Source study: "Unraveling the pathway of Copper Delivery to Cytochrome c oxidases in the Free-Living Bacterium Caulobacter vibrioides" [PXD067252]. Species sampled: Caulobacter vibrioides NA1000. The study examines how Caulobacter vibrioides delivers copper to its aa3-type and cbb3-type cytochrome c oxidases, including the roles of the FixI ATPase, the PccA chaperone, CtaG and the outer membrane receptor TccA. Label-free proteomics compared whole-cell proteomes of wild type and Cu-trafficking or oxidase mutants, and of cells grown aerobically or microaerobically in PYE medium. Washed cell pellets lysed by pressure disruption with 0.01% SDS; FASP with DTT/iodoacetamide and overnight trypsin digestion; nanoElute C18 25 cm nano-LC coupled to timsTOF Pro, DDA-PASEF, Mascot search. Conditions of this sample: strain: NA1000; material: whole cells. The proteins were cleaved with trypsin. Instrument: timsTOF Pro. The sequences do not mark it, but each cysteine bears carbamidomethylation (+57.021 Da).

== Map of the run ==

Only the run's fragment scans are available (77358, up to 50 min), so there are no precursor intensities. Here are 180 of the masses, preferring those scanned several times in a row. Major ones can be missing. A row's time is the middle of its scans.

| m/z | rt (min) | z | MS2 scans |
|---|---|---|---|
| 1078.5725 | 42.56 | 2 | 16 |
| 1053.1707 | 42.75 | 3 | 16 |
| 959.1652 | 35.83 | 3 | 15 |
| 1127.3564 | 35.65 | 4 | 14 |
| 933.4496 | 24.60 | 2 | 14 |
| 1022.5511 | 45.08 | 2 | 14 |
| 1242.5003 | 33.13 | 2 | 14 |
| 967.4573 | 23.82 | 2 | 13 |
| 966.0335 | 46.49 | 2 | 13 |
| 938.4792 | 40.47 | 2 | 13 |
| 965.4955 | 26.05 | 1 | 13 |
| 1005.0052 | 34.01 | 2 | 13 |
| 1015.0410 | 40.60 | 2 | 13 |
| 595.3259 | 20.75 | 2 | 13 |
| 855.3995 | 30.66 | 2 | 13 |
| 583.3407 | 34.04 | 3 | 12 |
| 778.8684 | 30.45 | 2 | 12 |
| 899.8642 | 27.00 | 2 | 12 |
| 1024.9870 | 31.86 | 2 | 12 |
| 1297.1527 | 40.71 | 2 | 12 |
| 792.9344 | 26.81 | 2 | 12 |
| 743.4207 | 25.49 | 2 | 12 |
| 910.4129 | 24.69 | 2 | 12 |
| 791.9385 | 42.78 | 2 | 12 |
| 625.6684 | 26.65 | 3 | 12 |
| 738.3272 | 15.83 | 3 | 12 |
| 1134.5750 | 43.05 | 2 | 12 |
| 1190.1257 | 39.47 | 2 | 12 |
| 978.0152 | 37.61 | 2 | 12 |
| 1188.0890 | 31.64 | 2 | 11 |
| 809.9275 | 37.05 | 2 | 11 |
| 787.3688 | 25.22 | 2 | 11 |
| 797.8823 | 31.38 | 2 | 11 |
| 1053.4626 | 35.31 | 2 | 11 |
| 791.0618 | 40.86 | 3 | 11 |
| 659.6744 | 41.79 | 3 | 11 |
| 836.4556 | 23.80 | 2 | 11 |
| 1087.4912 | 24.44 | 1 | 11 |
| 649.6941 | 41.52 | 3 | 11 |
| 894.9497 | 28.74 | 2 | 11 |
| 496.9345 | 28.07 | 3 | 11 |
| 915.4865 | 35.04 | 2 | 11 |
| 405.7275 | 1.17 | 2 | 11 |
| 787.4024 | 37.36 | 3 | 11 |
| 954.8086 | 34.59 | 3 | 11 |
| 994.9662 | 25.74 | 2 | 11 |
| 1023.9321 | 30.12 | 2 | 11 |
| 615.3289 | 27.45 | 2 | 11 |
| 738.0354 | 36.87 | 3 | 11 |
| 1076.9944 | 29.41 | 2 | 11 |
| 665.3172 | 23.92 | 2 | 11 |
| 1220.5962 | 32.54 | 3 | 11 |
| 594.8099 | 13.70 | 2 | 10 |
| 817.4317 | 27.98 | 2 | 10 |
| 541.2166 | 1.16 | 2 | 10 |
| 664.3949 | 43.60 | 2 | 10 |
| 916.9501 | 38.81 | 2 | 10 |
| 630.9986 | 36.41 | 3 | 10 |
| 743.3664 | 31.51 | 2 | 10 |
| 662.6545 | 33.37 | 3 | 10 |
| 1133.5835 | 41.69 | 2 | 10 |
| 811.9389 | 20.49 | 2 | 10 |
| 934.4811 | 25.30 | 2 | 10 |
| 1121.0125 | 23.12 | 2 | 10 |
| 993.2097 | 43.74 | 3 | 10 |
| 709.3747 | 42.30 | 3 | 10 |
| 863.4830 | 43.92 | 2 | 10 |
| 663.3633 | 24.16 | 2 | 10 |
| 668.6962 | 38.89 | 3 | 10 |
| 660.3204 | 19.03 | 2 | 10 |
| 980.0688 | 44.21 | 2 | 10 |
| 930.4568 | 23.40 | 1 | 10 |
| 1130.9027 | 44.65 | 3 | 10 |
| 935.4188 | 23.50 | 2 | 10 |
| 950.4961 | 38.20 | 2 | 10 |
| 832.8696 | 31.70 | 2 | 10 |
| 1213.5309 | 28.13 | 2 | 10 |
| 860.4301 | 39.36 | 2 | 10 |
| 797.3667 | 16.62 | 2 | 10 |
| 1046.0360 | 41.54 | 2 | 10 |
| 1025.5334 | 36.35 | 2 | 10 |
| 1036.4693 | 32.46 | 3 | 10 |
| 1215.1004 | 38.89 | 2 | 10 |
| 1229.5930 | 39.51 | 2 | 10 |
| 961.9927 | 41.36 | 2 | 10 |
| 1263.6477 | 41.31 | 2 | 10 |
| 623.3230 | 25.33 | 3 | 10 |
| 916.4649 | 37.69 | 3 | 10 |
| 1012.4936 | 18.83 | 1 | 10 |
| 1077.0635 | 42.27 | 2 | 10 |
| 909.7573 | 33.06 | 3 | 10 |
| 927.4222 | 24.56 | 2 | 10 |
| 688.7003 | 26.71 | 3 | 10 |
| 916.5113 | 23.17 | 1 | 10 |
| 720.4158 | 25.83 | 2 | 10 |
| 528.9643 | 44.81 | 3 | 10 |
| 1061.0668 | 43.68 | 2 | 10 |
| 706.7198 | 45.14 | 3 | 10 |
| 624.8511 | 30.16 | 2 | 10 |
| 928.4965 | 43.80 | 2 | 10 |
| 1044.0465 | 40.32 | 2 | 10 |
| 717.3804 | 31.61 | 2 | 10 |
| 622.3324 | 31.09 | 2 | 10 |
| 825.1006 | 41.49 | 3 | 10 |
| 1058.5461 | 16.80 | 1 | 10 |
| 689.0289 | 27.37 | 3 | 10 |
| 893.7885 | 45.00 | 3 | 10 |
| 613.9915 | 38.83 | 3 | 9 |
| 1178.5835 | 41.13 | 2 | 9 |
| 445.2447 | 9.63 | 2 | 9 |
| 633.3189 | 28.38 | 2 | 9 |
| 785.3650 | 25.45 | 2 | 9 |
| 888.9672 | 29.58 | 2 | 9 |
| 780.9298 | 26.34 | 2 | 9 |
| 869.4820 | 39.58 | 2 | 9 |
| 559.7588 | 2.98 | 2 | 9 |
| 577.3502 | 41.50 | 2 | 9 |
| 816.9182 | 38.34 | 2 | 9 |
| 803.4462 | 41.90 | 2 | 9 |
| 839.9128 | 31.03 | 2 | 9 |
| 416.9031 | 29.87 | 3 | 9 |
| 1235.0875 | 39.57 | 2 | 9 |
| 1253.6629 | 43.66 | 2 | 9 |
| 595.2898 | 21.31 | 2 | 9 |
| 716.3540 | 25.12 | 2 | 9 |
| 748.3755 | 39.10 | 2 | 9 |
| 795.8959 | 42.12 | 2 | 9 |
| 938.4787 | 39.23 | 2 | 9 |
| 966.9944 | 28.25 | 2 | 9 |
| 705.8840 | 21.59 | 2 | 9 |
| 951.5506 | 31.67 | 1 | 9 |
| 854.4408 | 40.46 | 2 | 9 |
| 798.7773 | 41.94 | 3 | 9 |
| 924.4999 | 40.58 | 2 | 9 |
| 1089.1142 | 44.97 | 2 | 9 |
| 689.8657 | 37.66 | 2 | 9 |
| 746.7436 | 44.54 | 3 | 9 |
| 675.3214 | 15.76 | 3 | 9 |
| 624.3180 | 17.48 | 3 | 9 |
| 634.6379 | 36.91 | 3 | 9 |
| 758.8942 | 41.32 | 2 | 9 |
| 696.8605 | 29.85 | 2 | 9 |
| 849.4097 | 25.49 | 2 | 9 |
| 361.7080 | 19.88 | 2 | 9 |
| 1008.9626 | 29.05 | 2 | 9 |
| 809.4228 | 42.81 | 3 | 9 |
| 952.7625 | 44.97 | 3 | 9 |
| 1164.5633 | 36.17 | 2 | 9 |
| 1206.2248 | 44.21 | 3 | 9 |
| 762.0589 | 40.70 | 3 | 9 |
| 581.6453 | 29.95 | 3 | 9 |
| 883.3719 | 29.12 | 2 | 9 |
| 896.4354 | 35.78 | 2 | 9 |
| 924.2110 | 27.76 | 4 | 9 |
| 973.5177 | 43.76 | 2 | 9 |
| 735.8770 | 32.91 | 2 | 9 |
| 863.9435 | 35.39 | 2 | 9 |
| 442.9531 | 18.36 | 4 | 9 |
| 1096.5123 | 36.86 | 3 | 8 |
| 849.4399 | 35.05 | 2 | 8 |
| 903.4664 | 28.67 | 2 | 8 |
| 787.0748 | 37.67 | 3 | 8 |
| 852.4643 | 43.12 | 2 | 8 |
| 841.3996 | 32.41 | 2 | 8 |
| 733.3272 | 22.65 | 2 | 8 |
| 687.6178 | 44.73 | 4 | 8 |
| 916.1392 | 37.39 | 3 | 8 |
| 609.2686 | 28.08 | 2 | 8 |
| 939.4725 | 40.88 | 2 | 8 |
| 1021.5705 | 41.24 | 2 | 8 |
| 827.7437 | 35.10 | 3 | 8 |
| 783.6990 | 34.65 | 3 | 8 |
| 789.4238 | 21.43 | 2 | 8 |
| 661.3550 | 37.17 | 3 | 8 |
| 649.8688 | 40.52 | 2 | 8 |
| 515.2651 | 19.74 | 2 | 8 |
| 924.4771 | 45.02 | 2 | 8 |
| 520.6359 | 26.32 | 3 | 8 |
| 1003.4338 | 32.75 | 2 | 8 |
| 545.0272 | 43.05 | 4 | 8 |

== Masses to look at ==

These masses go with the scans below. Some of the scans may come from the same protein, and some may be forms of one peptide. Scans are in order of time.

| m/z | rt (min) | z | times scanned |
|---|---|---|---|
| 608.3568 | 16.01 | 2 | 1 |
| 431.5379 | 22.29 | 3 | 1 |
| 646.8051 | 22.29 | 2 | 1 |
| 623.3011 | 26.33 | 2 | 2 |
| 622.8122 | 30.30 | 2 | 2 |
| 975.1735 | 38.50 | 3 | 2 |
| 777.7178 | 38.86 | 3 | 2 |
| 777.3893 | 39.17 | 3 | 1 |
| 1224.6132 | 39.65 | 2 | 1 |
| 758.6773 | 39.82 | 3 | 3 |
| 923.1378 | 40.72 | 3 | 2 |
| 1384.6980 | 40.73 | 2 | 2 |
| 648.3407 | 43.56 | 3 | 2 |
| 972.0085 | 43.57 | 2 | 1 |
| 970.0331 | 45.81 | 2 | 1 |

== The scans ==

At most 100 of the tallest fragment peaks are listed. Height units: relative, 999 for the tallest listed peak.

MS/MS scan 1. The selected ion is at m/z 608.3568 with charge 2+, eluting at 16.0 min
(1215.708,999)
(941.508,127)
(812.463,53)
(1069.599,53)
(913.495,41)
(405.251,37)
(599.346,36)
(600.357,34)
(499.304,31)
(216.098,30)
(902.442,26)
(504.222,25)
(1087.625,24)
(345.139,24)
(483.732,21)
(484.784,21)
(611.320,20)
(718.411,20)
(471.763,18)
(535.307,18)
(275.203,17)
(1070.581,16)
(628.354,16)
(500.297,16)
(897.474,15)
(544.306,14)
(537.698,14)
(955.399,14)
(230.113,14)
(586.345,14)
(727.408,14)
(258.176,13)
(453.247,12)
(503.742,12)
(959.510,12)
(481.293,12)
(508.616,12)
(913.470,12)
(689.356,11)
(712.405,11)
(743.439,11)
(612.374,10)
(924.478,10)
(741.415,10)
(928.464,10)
Putative IDs:
1. TQLREIAEKK [99%]
Peak identities:
275.203,y2
230.113,b2
499.304,b4
741.415,b6
812.463,b7
941.508,b8
1069.599,b9
535.307,b9++
481.293,b4-H2O
611.320,b5-NH3
924.478,b8-NH3
599.346,parent-H2O++
1215.708,parent

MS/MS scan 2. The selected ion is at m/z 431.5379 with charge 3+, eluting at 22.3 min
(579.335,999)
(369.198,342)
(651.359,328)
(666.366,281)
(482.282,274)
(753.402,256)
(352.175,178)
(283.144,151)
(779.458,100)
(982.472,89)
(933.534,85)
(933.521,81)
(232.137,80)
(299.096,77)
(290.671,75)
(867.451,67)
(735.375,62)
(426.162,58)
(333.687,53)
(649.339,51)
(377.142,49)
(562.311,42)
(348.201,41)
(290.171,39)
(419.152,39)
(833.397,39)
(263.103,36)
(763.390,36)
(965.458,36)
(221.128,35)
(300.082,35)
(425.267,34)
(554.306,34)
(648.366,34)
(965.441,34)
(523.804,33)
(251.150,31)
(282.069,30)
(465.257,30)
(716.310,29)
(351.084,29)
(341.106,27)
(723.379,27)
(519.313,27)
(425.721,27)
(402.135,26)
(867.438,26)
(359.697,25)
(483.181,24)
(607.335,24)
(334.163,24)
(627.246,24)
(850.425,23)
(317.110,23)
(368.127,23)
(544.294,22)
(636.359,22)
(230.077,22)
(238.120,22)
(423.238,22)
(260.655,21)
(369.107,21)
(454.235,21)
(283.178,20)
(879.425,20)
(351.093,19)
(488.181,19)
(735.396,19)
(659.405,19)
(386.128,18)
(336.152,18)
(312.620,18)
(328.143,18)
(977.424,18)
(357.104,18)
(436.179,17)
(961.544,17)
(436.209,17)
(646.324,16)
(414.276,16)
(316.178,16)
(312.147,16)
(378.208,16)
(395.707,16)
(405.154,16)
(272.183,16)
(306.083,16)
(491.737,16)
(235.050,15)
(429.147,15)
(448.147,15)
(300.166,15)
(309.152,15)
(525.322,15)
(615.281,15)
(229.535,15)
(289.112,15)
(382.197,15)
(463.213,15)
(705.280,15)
Putative IDs:
1. YFDNSSPIHGR [99%]
Peak identities:
232.137,y2
369.198,y3
482.282,y4
579.335,y5
290.171,y5++
666.366,y6
333.687,y6++
753.402,y7
867.438,y8
982.472,y9
491.737,y9++
426.162,b3
627.246,b5
352.175,y3-NH3
465.257,y4-NH3
562.311,y5-NH3
649.339,y6-NH3
735.396,y7-H2O
850.425,y8-NH3
965.441,y9-NH3
283.144,a2
230.077,internal DN
251.150,internal IH
263.103,internal FD
289.112,internal NSS
299.096,internal DNS-H2O
317.110,internal DNS
348.201,internal PIH
377.142,internal FDN

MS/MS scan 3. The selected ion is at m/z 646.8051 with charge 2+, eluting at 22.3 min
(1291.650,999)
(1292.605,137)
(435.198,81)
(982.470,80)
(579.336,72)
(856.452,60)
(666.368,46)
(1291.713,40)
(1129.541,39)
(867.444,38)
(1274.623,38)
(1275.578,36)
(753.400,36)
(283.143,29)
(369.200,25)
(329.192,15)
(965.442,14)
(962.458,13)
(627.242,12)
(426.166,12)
Same neutral mass as scan 2, at another charge and at about the same time. The peaks in common include that scan's b3, b5, y3, y5, y6, y7, y8 and y9.
Putative IDs:
1. YFDNSSPIHGR [99%]
Peak identities:
369.200,y3
579.336,y5
666.368,y6
753.400,y7
867.444,y8
982.470,y9
1129.541,y10
426.166,b3
627.242,b5
965.442,y9-NH3
283.143,a2
1292.605,parent
Probably co-isolated: RYDPLTSEGPR (2+, m/z 645.83): y3 329.192, b3 435.198, y8 856.452, b8 962.458

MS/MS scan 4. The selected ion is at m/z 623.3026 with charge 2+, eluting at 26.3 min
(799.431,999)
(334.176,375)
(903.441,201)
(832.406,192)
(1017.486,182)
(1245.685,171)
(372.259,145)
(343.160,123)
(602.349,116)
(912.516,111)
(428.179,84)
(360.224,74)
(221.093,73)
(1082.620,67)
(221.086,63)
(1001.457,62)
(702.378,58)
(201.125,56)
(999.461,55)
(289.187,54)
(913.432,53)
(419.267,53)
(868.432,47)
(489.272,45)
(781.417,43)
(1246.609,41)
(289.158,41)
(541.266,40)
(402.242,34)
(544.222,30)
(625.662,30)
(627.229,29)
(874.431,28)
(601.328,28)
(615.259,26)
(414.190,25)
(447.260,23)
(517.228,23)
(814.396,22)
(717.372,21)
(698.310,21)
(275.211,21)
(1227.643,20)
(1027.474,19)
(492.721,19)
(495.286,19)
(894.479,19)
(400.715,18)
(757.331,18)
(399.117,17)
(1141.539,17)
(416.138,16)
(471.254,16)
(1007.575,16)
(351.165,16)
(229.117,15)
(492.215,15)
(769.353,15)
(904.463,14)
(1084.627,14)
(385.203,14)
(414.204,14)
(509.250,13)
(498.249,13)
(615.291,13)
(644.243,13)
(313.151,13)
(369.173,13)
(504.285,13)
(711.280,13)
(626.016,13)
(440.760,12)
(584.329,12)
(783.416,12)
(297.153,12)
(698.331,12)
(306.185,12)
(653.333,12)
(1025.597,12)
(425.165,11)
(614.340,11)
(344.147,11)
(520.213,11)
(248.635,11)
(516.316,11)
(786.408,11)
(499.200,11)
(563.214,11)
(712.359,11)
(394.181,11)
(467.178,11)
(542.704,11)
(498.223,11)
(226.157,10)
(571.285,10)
Putative IDs:
1. DLNAN(+0.98)DLEAAAK [50%]
2. DLNAN(+0.98)DIEAAAK [50%]
Peak identities (top candidate):
289.187,y3
360.224,y4
489.272,y5
602.349,y6
717.372,y7
832.406,y8
903.441,y9
1017.486,y10
509.250,y10++
229.117,b2
343.160,b3
414.204,b4
644.243,b6
757.331,b7
471.254,y5-H2O
584.329,y6-H2O
814.396,y8-H2O
999.461,y10-H2O
627.229,b6-NH3
201.125,a2
344.147,internal N(+0.98)DL
416.138,internal NAN(+0.98)D

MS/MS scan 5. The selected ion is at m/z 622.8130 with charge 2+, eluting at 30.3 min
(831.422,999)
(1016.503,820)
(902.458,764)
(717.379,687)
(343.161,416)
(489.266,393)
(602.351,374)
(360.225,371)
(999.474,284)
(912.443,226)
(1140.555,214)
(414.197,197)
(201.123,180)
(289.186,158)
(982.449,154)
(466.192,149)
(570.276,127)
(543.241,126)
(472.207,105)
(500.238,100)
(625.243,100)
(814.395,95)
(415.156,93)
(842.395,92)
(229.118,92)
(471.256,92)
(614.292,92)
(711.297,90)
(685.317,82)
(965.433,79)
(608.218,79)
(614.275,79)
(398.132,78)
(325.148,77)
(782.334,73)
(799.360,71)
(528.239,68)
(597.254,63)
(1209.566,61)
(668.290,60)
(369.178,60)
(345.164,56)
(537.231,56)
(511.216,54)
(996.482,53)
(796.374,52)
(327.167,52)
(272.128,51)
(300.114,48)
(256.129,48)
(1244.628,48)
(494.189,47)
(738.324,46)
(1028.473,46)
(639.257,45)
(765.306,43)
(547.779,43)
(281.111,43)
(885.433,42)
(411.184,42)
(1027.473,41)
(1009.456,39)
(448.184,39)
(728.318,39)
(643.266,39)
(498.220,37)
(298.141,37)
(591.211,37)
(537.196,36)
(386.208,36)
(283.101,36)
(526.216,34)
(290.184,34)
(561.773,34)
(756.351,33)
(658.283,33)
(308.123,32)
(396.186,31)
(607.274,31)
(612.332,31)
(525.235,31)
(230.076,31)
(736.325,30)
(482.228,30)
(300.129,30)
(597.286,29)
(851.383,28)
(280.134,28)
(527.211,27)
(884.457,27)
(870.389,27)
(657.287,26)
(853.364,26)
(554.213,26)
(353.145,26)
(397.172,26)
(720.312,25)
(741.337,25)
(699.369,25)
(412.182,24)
Putative IDs:
1. DLNANDLEAAAK [50%]
2. DLNANDIEAAAK [50%]
Peak identities (top candidate):
289.186,y3
360.225,y4
489.266,y5
602.351,y6
717.379,y7
831.422,y8
902.458,y9
1016.503,y10
229.118,b2
343.161,b3
414.197,b4
528.239,b5
643.266,b6
756.351,b7
1027.473,b10
471.256,y5-H2O
699.369,y7-H2O
814.395,y8-NH3
884.457,y9-H2O
885.433,y9-NH3
999.474,y10-NH3
500.238,y10-NH3++
325.148,b3-H2O
396.186,b4-H2O
397.172,b4-NH3
511.216,b5-NH3
1009.456,b10-H2O
201.123,a2
614.292,parent-NH3++
230.076,internal ND
300.129,internal NAN
415.156,internal NAND
472.207,internal NDLE
1028.473,b10 13C

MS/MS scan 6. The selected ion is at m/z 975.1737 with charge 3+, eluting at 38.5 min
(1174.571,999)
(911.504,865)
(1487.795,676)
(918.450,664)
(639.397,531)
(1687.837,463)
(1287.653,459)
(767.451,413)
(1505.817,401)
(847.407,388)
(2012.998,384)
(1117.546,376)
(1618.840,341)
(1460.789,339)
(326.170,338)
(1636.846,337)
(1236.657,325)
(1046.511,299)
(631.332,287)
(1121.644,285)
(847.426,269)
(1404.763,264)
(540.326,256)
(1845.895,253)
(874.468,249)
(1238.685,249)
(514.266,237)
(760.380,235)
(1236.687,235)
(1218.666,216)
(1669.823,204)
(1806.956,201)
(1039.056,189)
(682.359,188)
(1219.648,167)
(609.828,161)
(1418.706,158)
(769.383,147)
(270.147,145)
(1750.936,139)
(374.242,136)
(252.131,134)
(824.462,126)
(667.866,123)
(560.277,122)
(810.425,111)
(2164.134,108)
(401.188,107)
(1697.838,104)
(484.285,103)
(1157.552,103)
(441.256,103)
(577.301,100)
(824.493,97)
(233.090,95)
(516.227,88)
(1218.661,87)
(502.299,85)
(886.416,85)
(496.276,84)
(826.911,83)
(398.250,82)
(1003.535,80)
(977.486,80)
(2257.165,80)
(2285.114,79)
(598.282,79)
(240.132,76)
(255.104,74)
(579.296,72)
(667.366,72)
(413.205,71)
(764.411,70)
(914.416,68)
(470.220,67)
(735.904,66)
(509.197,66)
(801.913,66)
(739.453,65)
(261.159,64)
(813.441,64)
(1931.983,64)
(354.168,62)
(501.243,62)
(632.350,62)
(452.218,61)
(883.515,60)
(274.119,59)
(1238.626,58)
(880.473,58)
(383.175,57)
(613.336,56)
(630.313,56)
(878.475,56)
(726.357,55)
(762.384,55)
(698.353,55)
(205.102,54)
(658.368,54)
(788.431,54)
Putative IDs:
1. RVNAVVQGSPLDPATMIGAQASEEQLNK [99%]
Peak identities:
261.159,y2
374.242,y3
502.299,y4
631.332,y5
760.380,y6
847.407,y7
918.450,y8
1046.511,y9
1117.546,y10
1174.571,y11
1287.653,y12
1418.706,y13
1687.837,y16
2012.998,y19
2285.114,y22
441.256,b4
540.326,b5
639.397,b6
767.451,b7
824.462,b8
911.504,b9
1121.644,b11
1236.657,b12
667.366,b13++
1404.763,b14
1505.817,b15
1636.846,b16
1806.956,b18
1003.535,b20++
1039.056,b21++
2164.134,b22
484.285,y4-H2O
613.336,y5-H2O
1157.552,y11-NH3
1669.823,y16-H2O
496.276,b10-NH3++
1218.661,b12-H2O
1219.648,b12-NH3
609.828,b12-H2O++
658.368,b13-H2O++
1487.795,b15-H2O
1618.840,b16-H2O
810.425,b16-NH3++
883.515,a9
270.147,internal PAT
326.170,internal PLD
401.188,internal PATM
413.205,internal SPLD
514.266,internal PATMI

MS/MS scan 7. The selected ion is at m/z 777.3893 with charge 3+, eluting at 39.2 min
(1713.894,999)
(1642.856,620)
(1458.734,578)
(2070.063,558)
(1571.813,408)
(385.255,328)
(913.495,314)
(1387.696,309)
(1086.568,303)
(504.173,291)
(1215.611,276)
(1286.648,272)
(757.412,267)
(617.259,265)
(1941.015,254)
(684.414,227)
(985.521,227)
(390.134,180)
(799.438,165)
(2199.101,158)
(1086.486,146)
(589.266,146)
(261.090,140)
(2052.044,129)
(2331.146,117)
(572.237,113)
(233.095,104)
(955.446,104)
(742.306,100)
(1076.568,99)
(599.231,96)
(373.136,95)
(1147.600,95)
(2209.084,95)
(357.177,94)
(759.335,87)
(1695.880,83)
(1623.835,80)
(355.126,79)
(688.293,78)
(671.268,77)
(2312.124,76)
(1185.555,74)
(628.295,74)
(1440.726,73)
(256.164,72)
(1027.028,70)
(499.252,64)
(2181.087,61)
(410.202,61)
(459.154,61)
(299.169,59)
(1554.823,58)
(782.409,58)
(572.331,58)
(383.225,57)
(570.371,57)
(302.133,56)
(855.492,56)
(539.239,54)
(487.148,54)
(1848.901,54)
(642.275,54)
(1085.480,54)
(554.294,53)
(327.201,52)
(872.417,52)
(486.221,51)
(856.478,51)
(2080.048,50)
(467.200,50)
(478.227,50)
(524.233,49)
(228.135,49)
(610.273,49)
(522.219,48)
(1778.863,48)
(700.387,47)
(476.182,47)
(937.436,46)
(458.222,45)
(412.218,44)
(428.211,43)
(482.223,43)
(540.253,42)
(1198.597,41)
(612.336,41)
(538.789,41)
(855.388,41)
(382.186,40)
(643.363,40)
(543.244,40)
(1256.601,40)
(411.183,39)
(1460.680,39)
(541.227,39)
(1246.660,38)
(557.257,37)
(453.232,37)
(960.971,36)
Putative IDs:
1. MEENLAALATAETWDNGKPIR [99%]
Peak identities:
385.255,y3
570.371,y5
684.414,y6
799.438,y7
985.521,y8
1086.568,y9
1215.611,y10
1286.648,y11
1387.696,y12
1458.734,y13
1571.813,y14
1642.856,y15
1713.894,y16
1941.015,y18
2070.063,y19
2199.101,y20
261.090,b2
390.134,b3
504.173,b4
617.259,b5
688.293,b6
759.335,b7
872.417,b8
782.409,y7-NH3
1440.726,y13-H2O
1695.880,y16-H2O
2052.044,y19-H2O
1027.028,y19-NH3++
2181.087,y20-H2O
487.148,b4-NH3
671.268,b6-NH3
742.306,b7-NH3
855.388,b8-NH3
233.095,a2
476.182,a4
589.266,a5
228.135,internal NL
256.164,internal LAA
299.169,internal NLA
302.133,internal TAE
327.201,internal AALA
355.126,internal EEN-H2O
357.177,internal ENL
373.136,internal EEN
428.211,internal ENLA
486.221,internal EENL

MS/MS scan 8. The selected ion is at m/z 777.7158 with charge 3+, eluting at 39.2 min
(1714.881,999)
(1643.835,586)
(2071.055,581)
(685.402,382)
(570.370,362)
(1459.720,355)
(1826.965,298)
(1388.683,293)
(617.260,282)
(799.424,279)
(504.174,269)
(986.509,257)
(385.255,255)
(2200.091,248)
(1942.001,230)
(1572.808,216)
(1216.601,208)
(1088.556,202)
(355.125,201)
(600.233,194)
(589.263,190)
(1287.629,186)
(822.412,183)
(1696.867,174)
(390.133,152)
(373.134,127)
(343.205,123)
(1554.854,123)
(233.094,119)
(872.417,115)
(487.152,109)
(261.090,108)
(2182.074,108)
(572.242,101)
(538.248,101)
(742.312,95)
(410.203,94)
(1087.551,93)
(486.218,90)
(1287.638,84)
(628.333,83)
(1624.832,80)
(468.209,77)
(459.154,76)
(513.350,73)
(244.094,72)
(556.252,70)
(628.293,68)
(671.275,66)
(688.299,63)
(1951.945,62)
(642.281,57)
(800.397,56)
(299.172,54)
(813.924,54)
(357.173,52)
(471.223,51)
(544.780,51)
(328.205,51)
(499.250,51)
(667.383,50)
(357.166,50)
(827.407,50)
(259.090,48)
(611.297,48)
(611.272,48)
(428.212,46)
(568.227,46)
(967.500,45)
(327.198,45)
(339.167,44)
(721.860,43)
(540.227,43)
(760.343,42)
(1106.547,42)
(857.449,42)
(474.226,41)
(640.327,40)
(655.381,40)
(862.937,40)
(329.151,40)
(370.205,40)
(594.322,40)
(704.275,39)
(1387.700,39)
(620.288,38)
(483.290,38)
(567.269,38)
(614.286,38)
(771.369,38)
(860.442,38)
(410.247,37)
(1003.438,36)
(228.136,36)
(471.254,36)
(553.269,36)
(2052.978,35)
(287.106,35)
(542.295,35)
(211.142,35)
Against scan 7, this peptide measures about 0.98 Da heavier. The peaks in common include scan 7's b2, b3, b4, b5, b6, b8, y3 and y5. Moved by the same mass: that scan's y6 to 685.402, y8 to 986.509, y9 to 1087.551, y10 to 1216.601, y11 to 1287.629.
Putative IDs:
1. MEENLAALATAETWDN(+0.98)GKPIR [99%]
Peak identities:
385.255,y3
513.350,y4
570.370,y5
685.402,y6
343.205,y6++
986.509,y8
1087.551,y9
1216.601,y10
1287.629,y11
1388.683,y12
1459.720,y13
1572.808,y14
1643.835,y15
822.412,y15++
1714.881,y16
1942.001,y18
2071.055,y19
2200.091,y20
261.090,b2
390.133,b3
504.174,b4
617.260,b5
688.299,b6
872.417,b8
721.860,y13-NH3++
813.924,y15-NH3++
1696.867,y16-H2O
2182.074,y20-H2O
487.152,b4-NH3
600.233,b5-NH3
671.275,b6-NH3
742.312,b7-NH3
233.094,a2
589.263,a5
211.142,internal PI
228.136,internal NL
244.094,internal EN
299.172,internal NLA
355.125,internal EEN-H2O
373.134,internal EEN
428.212,internal ENLA
486.218,internal EENL

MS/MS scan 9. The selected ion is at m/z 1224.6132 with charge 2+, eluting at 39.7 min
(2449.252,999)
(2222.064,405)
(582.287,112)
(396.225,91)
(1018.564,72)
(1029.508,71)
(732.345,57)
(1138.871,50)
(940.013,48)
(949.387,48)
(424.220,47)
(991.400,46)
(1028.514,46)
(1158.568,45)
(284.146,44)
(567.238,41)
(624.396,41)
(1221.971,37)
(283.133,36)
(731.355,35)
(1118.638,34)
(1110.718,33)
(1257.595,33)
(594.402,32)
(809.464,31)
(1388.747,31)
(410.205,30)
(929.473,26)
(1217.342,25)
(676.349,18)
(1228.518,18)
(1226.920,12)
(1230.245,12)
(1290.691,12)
Putative IDs: unknown

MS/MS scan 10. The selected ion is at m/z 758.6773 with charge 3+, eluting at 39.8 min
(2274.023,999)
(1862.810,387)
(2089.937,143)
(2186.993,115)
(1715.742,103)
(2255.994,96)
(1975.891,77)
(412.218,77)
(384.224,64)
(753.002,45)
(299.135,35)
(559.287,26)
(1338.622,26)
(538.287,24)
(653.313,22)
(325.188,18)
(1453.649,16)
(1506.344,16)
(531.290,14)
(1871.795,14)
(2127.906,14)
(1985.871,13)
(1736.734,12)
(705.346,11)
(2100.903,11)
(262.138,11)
Putative IDs:
1. SPNIFFDDVAREDDDYLDK [99%]
Peak identities:
262.138,y2
538.287,y4
653.313,y5
1338.622,y11
1453.649,y12
1715.742,y14
1862.810,y15
1975.891,y16
2089.937,y17
2186.993,y18
299.135,b3
412.218,b4
559.287,b5
1736.734,b15
2127.906,b18
384.224,a4
531.290,a5
753.002,parent-NH3+++
2274.023,parent
325.188,internal PNI

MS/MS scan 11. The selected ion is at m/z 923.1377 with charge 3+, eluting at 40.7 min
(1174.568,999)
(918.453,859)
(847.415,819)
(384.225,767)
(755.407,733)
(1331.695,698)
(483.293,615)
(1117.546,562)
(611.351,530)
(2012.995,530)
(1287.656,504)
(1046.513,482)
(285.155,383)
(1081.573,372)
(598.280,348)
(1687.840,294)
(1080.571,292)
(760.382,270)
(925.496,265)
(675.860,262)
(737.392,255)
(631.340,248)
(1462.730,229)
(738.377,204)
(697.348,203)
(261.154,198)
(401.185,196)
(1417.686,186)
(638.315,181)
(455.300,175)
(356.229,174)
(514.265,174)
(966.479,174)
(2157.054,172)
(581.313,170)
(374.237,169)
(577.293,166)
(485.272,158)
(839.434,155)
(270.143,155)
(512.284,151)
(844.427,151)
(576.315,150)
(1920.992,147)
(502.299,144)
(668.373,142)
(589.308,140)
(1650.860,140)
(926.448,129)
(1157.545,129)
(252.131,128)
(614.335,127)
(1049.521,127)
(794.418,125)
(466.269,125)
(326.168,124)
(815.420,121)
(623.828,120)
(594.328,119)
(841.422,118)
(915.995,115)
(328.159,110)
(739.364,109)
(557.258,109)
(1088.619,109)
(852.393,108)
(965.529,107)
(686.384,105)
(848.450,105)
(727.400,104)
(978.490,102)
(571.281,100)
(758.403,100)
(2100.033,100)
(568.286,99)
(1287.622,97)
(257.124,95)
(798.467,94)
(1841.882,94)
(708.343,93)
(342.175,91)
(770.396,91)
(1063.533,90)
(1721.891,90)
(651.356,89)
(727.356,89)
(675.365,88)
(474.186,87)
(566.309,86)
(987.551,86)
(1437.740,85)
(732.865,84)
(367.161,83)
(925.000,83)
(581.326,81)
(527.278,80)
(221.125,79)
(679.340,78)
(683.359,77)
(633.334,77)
Against scan 6, the neutral mass is about 156.11 Da lighter. The peaks in common include scan 6's y7, y8, y9, y10, y11, y12, y16 and y19. Shifted by that mass: scan 6's b4 to 285.155 (b3 here), b5 to 384.225 (b4 here), b6 to 483.293 (b5 here), b7 to 611.351 (b6 here), b9 to 755.407 (b8 here).
Putative IDs:
1. VNAVVQGSPLDPATMIGAQASEEQLNK [99%]
Peak identities:
261.154,y2
374.237,y3
502.299,y4
631.340,y5
760.382,y6
847.415,y7
918.453,y8
1046.513,y9
1117.546,y10
1174.568,y11
1287.656,y12
1687.840,y16
844.427,y16++
2012.995,y19
2100.033,y20
2157.054,y21
285.155,b3
384.225,b4
483.293,b5
611.351,b6
668.373,b7
755.407,b8
1080.571,b11
1650.860,b17
1721.891,b18
1920.992,b20
356.229,y3-H2O
485.272,y4-NH3
1157.545,y11-NH3
466.269,b5-NH3
594.328,b6-NH3
737.392,b8-H2O
738.377,b8-NH3
1063.533,b11-NH3
1331.695,b14-H2O
1462.730,b15-H2O
455.300,a5
257.124,internal GAQ
270.143,internal PAT
328.159,internal GAQA
401.185,internal PATM
474.186,internal SEEQ
1081.573,b11 13C

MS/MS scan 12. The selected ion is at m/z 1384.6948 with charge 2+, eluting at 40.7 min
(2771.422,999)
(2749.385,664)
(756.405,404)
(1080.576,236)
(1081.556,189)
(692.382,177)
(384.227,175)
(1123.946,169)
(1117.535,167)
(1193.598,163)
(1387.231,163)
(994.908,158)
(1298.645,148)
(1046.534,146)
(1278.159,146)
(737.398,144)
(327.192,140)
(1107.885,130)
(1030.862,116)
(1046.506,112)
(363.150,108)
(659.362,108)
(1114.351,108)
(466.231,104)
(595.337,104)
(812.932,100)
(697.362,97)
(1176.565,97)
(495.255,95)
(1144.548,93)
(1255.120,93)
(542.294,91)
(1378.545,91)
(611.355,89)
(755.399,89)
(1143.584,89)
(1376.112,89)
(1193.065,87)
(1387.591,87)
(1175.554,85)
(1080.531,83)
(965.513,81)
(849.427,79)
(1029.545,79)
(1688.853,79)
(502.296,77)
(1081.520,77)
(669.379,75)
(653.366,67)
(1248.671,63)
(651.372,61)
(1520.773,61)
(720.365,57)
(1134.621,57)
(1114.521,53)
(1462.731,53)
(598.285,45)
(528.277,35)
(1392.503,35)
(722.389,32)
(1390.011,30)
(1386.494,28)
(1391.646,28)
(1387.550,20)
Putative IDs: not identified

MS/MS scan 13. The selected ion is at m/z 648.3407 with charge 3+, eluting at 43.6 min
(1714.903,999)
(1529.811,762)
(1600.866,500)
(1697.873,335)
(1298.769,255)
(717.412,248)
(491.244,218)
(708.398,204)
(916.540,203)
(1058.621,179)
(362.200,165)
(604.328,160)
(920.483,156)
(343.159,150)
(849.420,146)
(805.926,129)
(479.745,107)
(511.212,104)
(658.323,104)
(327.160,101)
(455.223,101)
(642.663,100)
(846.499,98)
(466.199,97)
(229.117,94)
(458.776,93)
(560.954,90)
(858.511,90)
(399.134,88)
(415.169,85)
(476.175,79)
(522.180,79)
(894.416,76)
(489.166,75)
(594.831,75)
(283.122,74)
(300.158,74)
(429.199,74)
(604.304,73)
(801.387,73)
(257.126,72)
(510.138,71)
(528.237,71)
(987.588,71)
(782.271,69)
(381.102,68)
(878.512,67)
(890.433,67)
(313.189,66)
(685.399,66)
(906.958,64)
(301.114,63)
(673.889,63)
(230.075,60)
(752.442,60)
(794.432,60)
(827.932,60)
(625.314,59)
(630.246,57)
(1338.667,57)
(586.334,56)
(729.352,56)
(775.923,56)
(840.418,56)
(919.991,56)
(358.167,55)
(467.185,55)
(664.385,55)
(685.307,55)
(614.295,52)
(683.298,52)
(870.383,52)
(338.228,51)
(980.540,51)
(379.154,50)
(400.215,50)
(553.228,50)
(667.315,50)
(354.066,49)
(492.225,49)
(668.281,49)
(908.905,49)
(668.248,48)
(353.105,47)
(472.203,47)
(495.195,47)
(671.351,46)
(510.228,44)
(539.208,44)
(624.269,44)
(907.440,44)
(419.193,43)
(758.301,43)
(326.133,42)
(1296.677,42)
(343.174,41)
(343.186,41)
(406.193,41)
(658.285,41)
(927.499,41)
Putative IDs:
1. DLNANDLEAAAKIIEGSAK [50%]
2. DLNANDIEAAAKIIEGSAK [50%]
Peak identities (top candidate):
362.200,y4
491.244,y5
604.328,y6
717.412,y7
916.540,y9
458.776,y9++
987.588,y10
1058.621,y11
708.398,y14++
1529.811,y15
1600.866,y16
1714.903,y17
229.117,b2
343.159,b3
528.237,b5
1697.873,y17-NH3
326.133,b3-NH3
510.228,b5-H2O
511.212,b5-NH3
890.433,b18-NH3++
642.663,parent-NH3+++
230.075,internal ND
301.114,internal AND
429.199,internal DLEA
472.203,internal NDLE

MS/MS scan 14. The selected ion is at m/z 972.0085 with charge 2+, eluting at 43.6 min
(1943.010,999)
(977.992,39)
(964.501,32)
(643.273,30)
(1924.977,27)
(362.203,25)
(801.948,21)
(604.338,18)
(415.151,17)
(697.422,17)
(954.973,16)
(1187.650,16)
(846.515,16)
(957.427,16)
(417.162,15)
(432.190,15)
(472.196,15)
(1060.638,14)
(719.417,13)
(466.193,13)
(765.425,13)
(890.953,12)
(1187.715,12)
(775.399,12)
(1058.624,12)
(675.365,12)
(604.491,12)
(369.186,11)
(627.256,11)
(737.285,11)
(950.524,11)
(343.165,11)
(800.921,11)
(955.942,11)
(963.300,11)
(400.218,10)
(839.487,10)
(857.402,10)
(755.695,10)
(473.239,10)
Putative IDs:
1. DLNANDLEAAAKIIEGSAK [45%]
2. DLNANDIEAAAKIIEGSAK [45%]
Peak identities (top candidate):
362.203,y4
604.338,y6
1058.624,y11
1187.650,y12
765.425,y15++
800.921,y16++
343.165,b3
643.273,b6
473.239,y5-H2O
1943.010,parent

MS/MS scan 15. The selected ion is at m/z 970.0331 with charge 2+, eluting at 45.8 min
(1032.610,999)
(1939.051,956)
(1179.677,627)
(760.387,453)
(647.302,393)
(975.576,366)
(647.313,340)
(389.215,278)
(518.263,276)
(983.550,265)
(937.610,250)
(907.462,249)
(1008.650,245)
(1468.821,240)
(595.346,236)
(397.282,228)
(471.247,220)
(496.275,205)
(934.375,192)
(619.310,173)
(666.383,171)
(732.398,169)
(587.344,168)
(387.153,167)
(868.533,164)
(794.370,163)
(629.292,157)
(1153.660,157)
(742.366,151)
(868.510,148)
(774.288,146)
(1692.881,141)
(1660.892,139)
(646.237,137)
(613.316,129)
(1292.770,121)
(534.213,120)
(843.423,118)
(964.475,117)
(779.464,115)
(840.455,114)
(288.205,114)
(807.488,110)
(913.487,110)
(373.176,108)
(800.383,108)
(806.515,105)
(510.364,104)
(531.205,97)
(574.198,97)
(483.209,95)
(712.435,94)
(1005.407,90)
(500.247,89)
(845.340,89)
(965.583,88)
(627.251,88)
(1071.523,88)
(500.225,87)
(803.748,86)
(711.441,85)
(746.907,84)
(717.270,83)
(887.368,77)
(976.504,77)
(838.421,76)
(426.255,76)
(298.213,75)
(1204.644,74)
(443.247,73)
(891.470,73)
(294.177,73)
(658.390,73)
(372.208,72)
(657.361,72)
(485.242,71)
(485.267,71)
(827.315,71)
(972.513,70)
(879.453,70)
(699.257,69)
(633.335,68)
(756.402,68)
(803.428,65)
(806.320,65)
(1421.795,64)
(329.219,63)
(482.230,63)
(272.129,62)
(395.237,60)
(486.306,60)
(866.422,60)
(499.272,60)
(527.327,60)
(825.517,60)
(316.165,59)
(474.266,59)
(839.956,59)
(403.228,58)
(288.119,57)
Putative IDs:
1. IFQEEIFGPVLAVTTFK [99%]
Peak identities:
294.177,y2
496.275,y4
595.346,y5
666.383,y6
779.464,y7
975.576,y9
1032.610,y10
1179.677,y11
1292.770,y12
1421.795,y13
839.956,y15++
913.487,y16++
389.215,b3
518.263,b4
647.302,b5
760.387,b6
907.462,b7
964.475,b8
1660.892,y15-H2O
500.247,b4-H2O
629.292,b5-H2O
742.366,b6-H2O
619.310,a5
1939.051,parent
387.153,internal QEE
840.455,y15++ 13C

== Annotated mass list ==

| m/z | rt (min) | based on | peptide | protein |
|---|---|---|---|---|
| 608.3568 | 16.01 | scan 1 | TQLREIAEKK | rplK |
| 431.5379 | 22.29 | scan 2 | YFDNSSPIHGR | Aldehyde dehydrogenase (A0A0H3CCV8) |
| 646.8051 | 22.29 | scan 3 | YFDNSSPIHGR | Aldehyde dehydrogenase (A0A0H3CCV8) |
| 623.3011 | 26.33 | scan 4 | DLNAN(+0.98)DLEAAAK (I or L uncertain) | rplK |
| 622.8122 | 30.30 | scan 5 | DLNANDLEAAAK (I or L uncertain) | rplK |
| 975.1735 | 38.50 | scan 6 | RVNAVVQGSPLDPATMIGAQASEEQLNK | Aldehyde dehydrogenase (A0A0H3CCV8) |
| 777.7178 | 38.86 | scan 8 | MEENLAALATAETWDN(+0.98)GKPIR | Aldehyde dehydrogenase (A0A0H3CCV8) |
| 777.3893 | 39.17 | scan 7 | MEENLAALATAETWDNGKPIR | Aldehyde dehydrogenase (A0A0H3CCV8) |
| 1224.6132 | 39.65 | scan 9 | unknown | - |
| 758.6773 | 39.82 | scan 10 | SPNIFFDDVAREDDDYLDK | Aldehyde dehydrogenase (A0A0H3CCV8) |
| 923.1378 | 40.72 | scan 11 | VNAVVQGSPLDPATMIGAQASEEQLNK | Aldehyde dehydrogenase (A0A0H3CCV8) |
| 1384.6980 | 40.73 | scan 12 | unknown | - |
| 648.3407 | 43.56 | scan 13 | DLNANDLEAAAKIIEGSAK (I or L uncertain) | rplK |
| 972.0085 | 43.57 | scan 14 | DLNANDLEAAAKIIEGSAK (I or L uncertain) | rplK |
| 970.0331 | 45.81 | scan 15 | IFQEEIFGPVLAVTTFK | Aldehyde dehydrogenase (A0A0H3CCV8) |

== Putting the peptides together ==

- Scans 1, 4, 5, 13 and 14: 3 peptides of Large ribosomal subunit protein uL11 (rplK, B8H0P4). These scans cover residues 104-113 and 116-134 of its 143 residues.
- Scans 2, 3, 6, 7, 8, 10, 11 and 15: 6 peptides of Aldehyde dehydrogenase (CCNA_03695, A0A0H3CCV8). These scans cover residues 35-45, 91-111, 267-285, 324-351 and 398-414 of its 506 residues.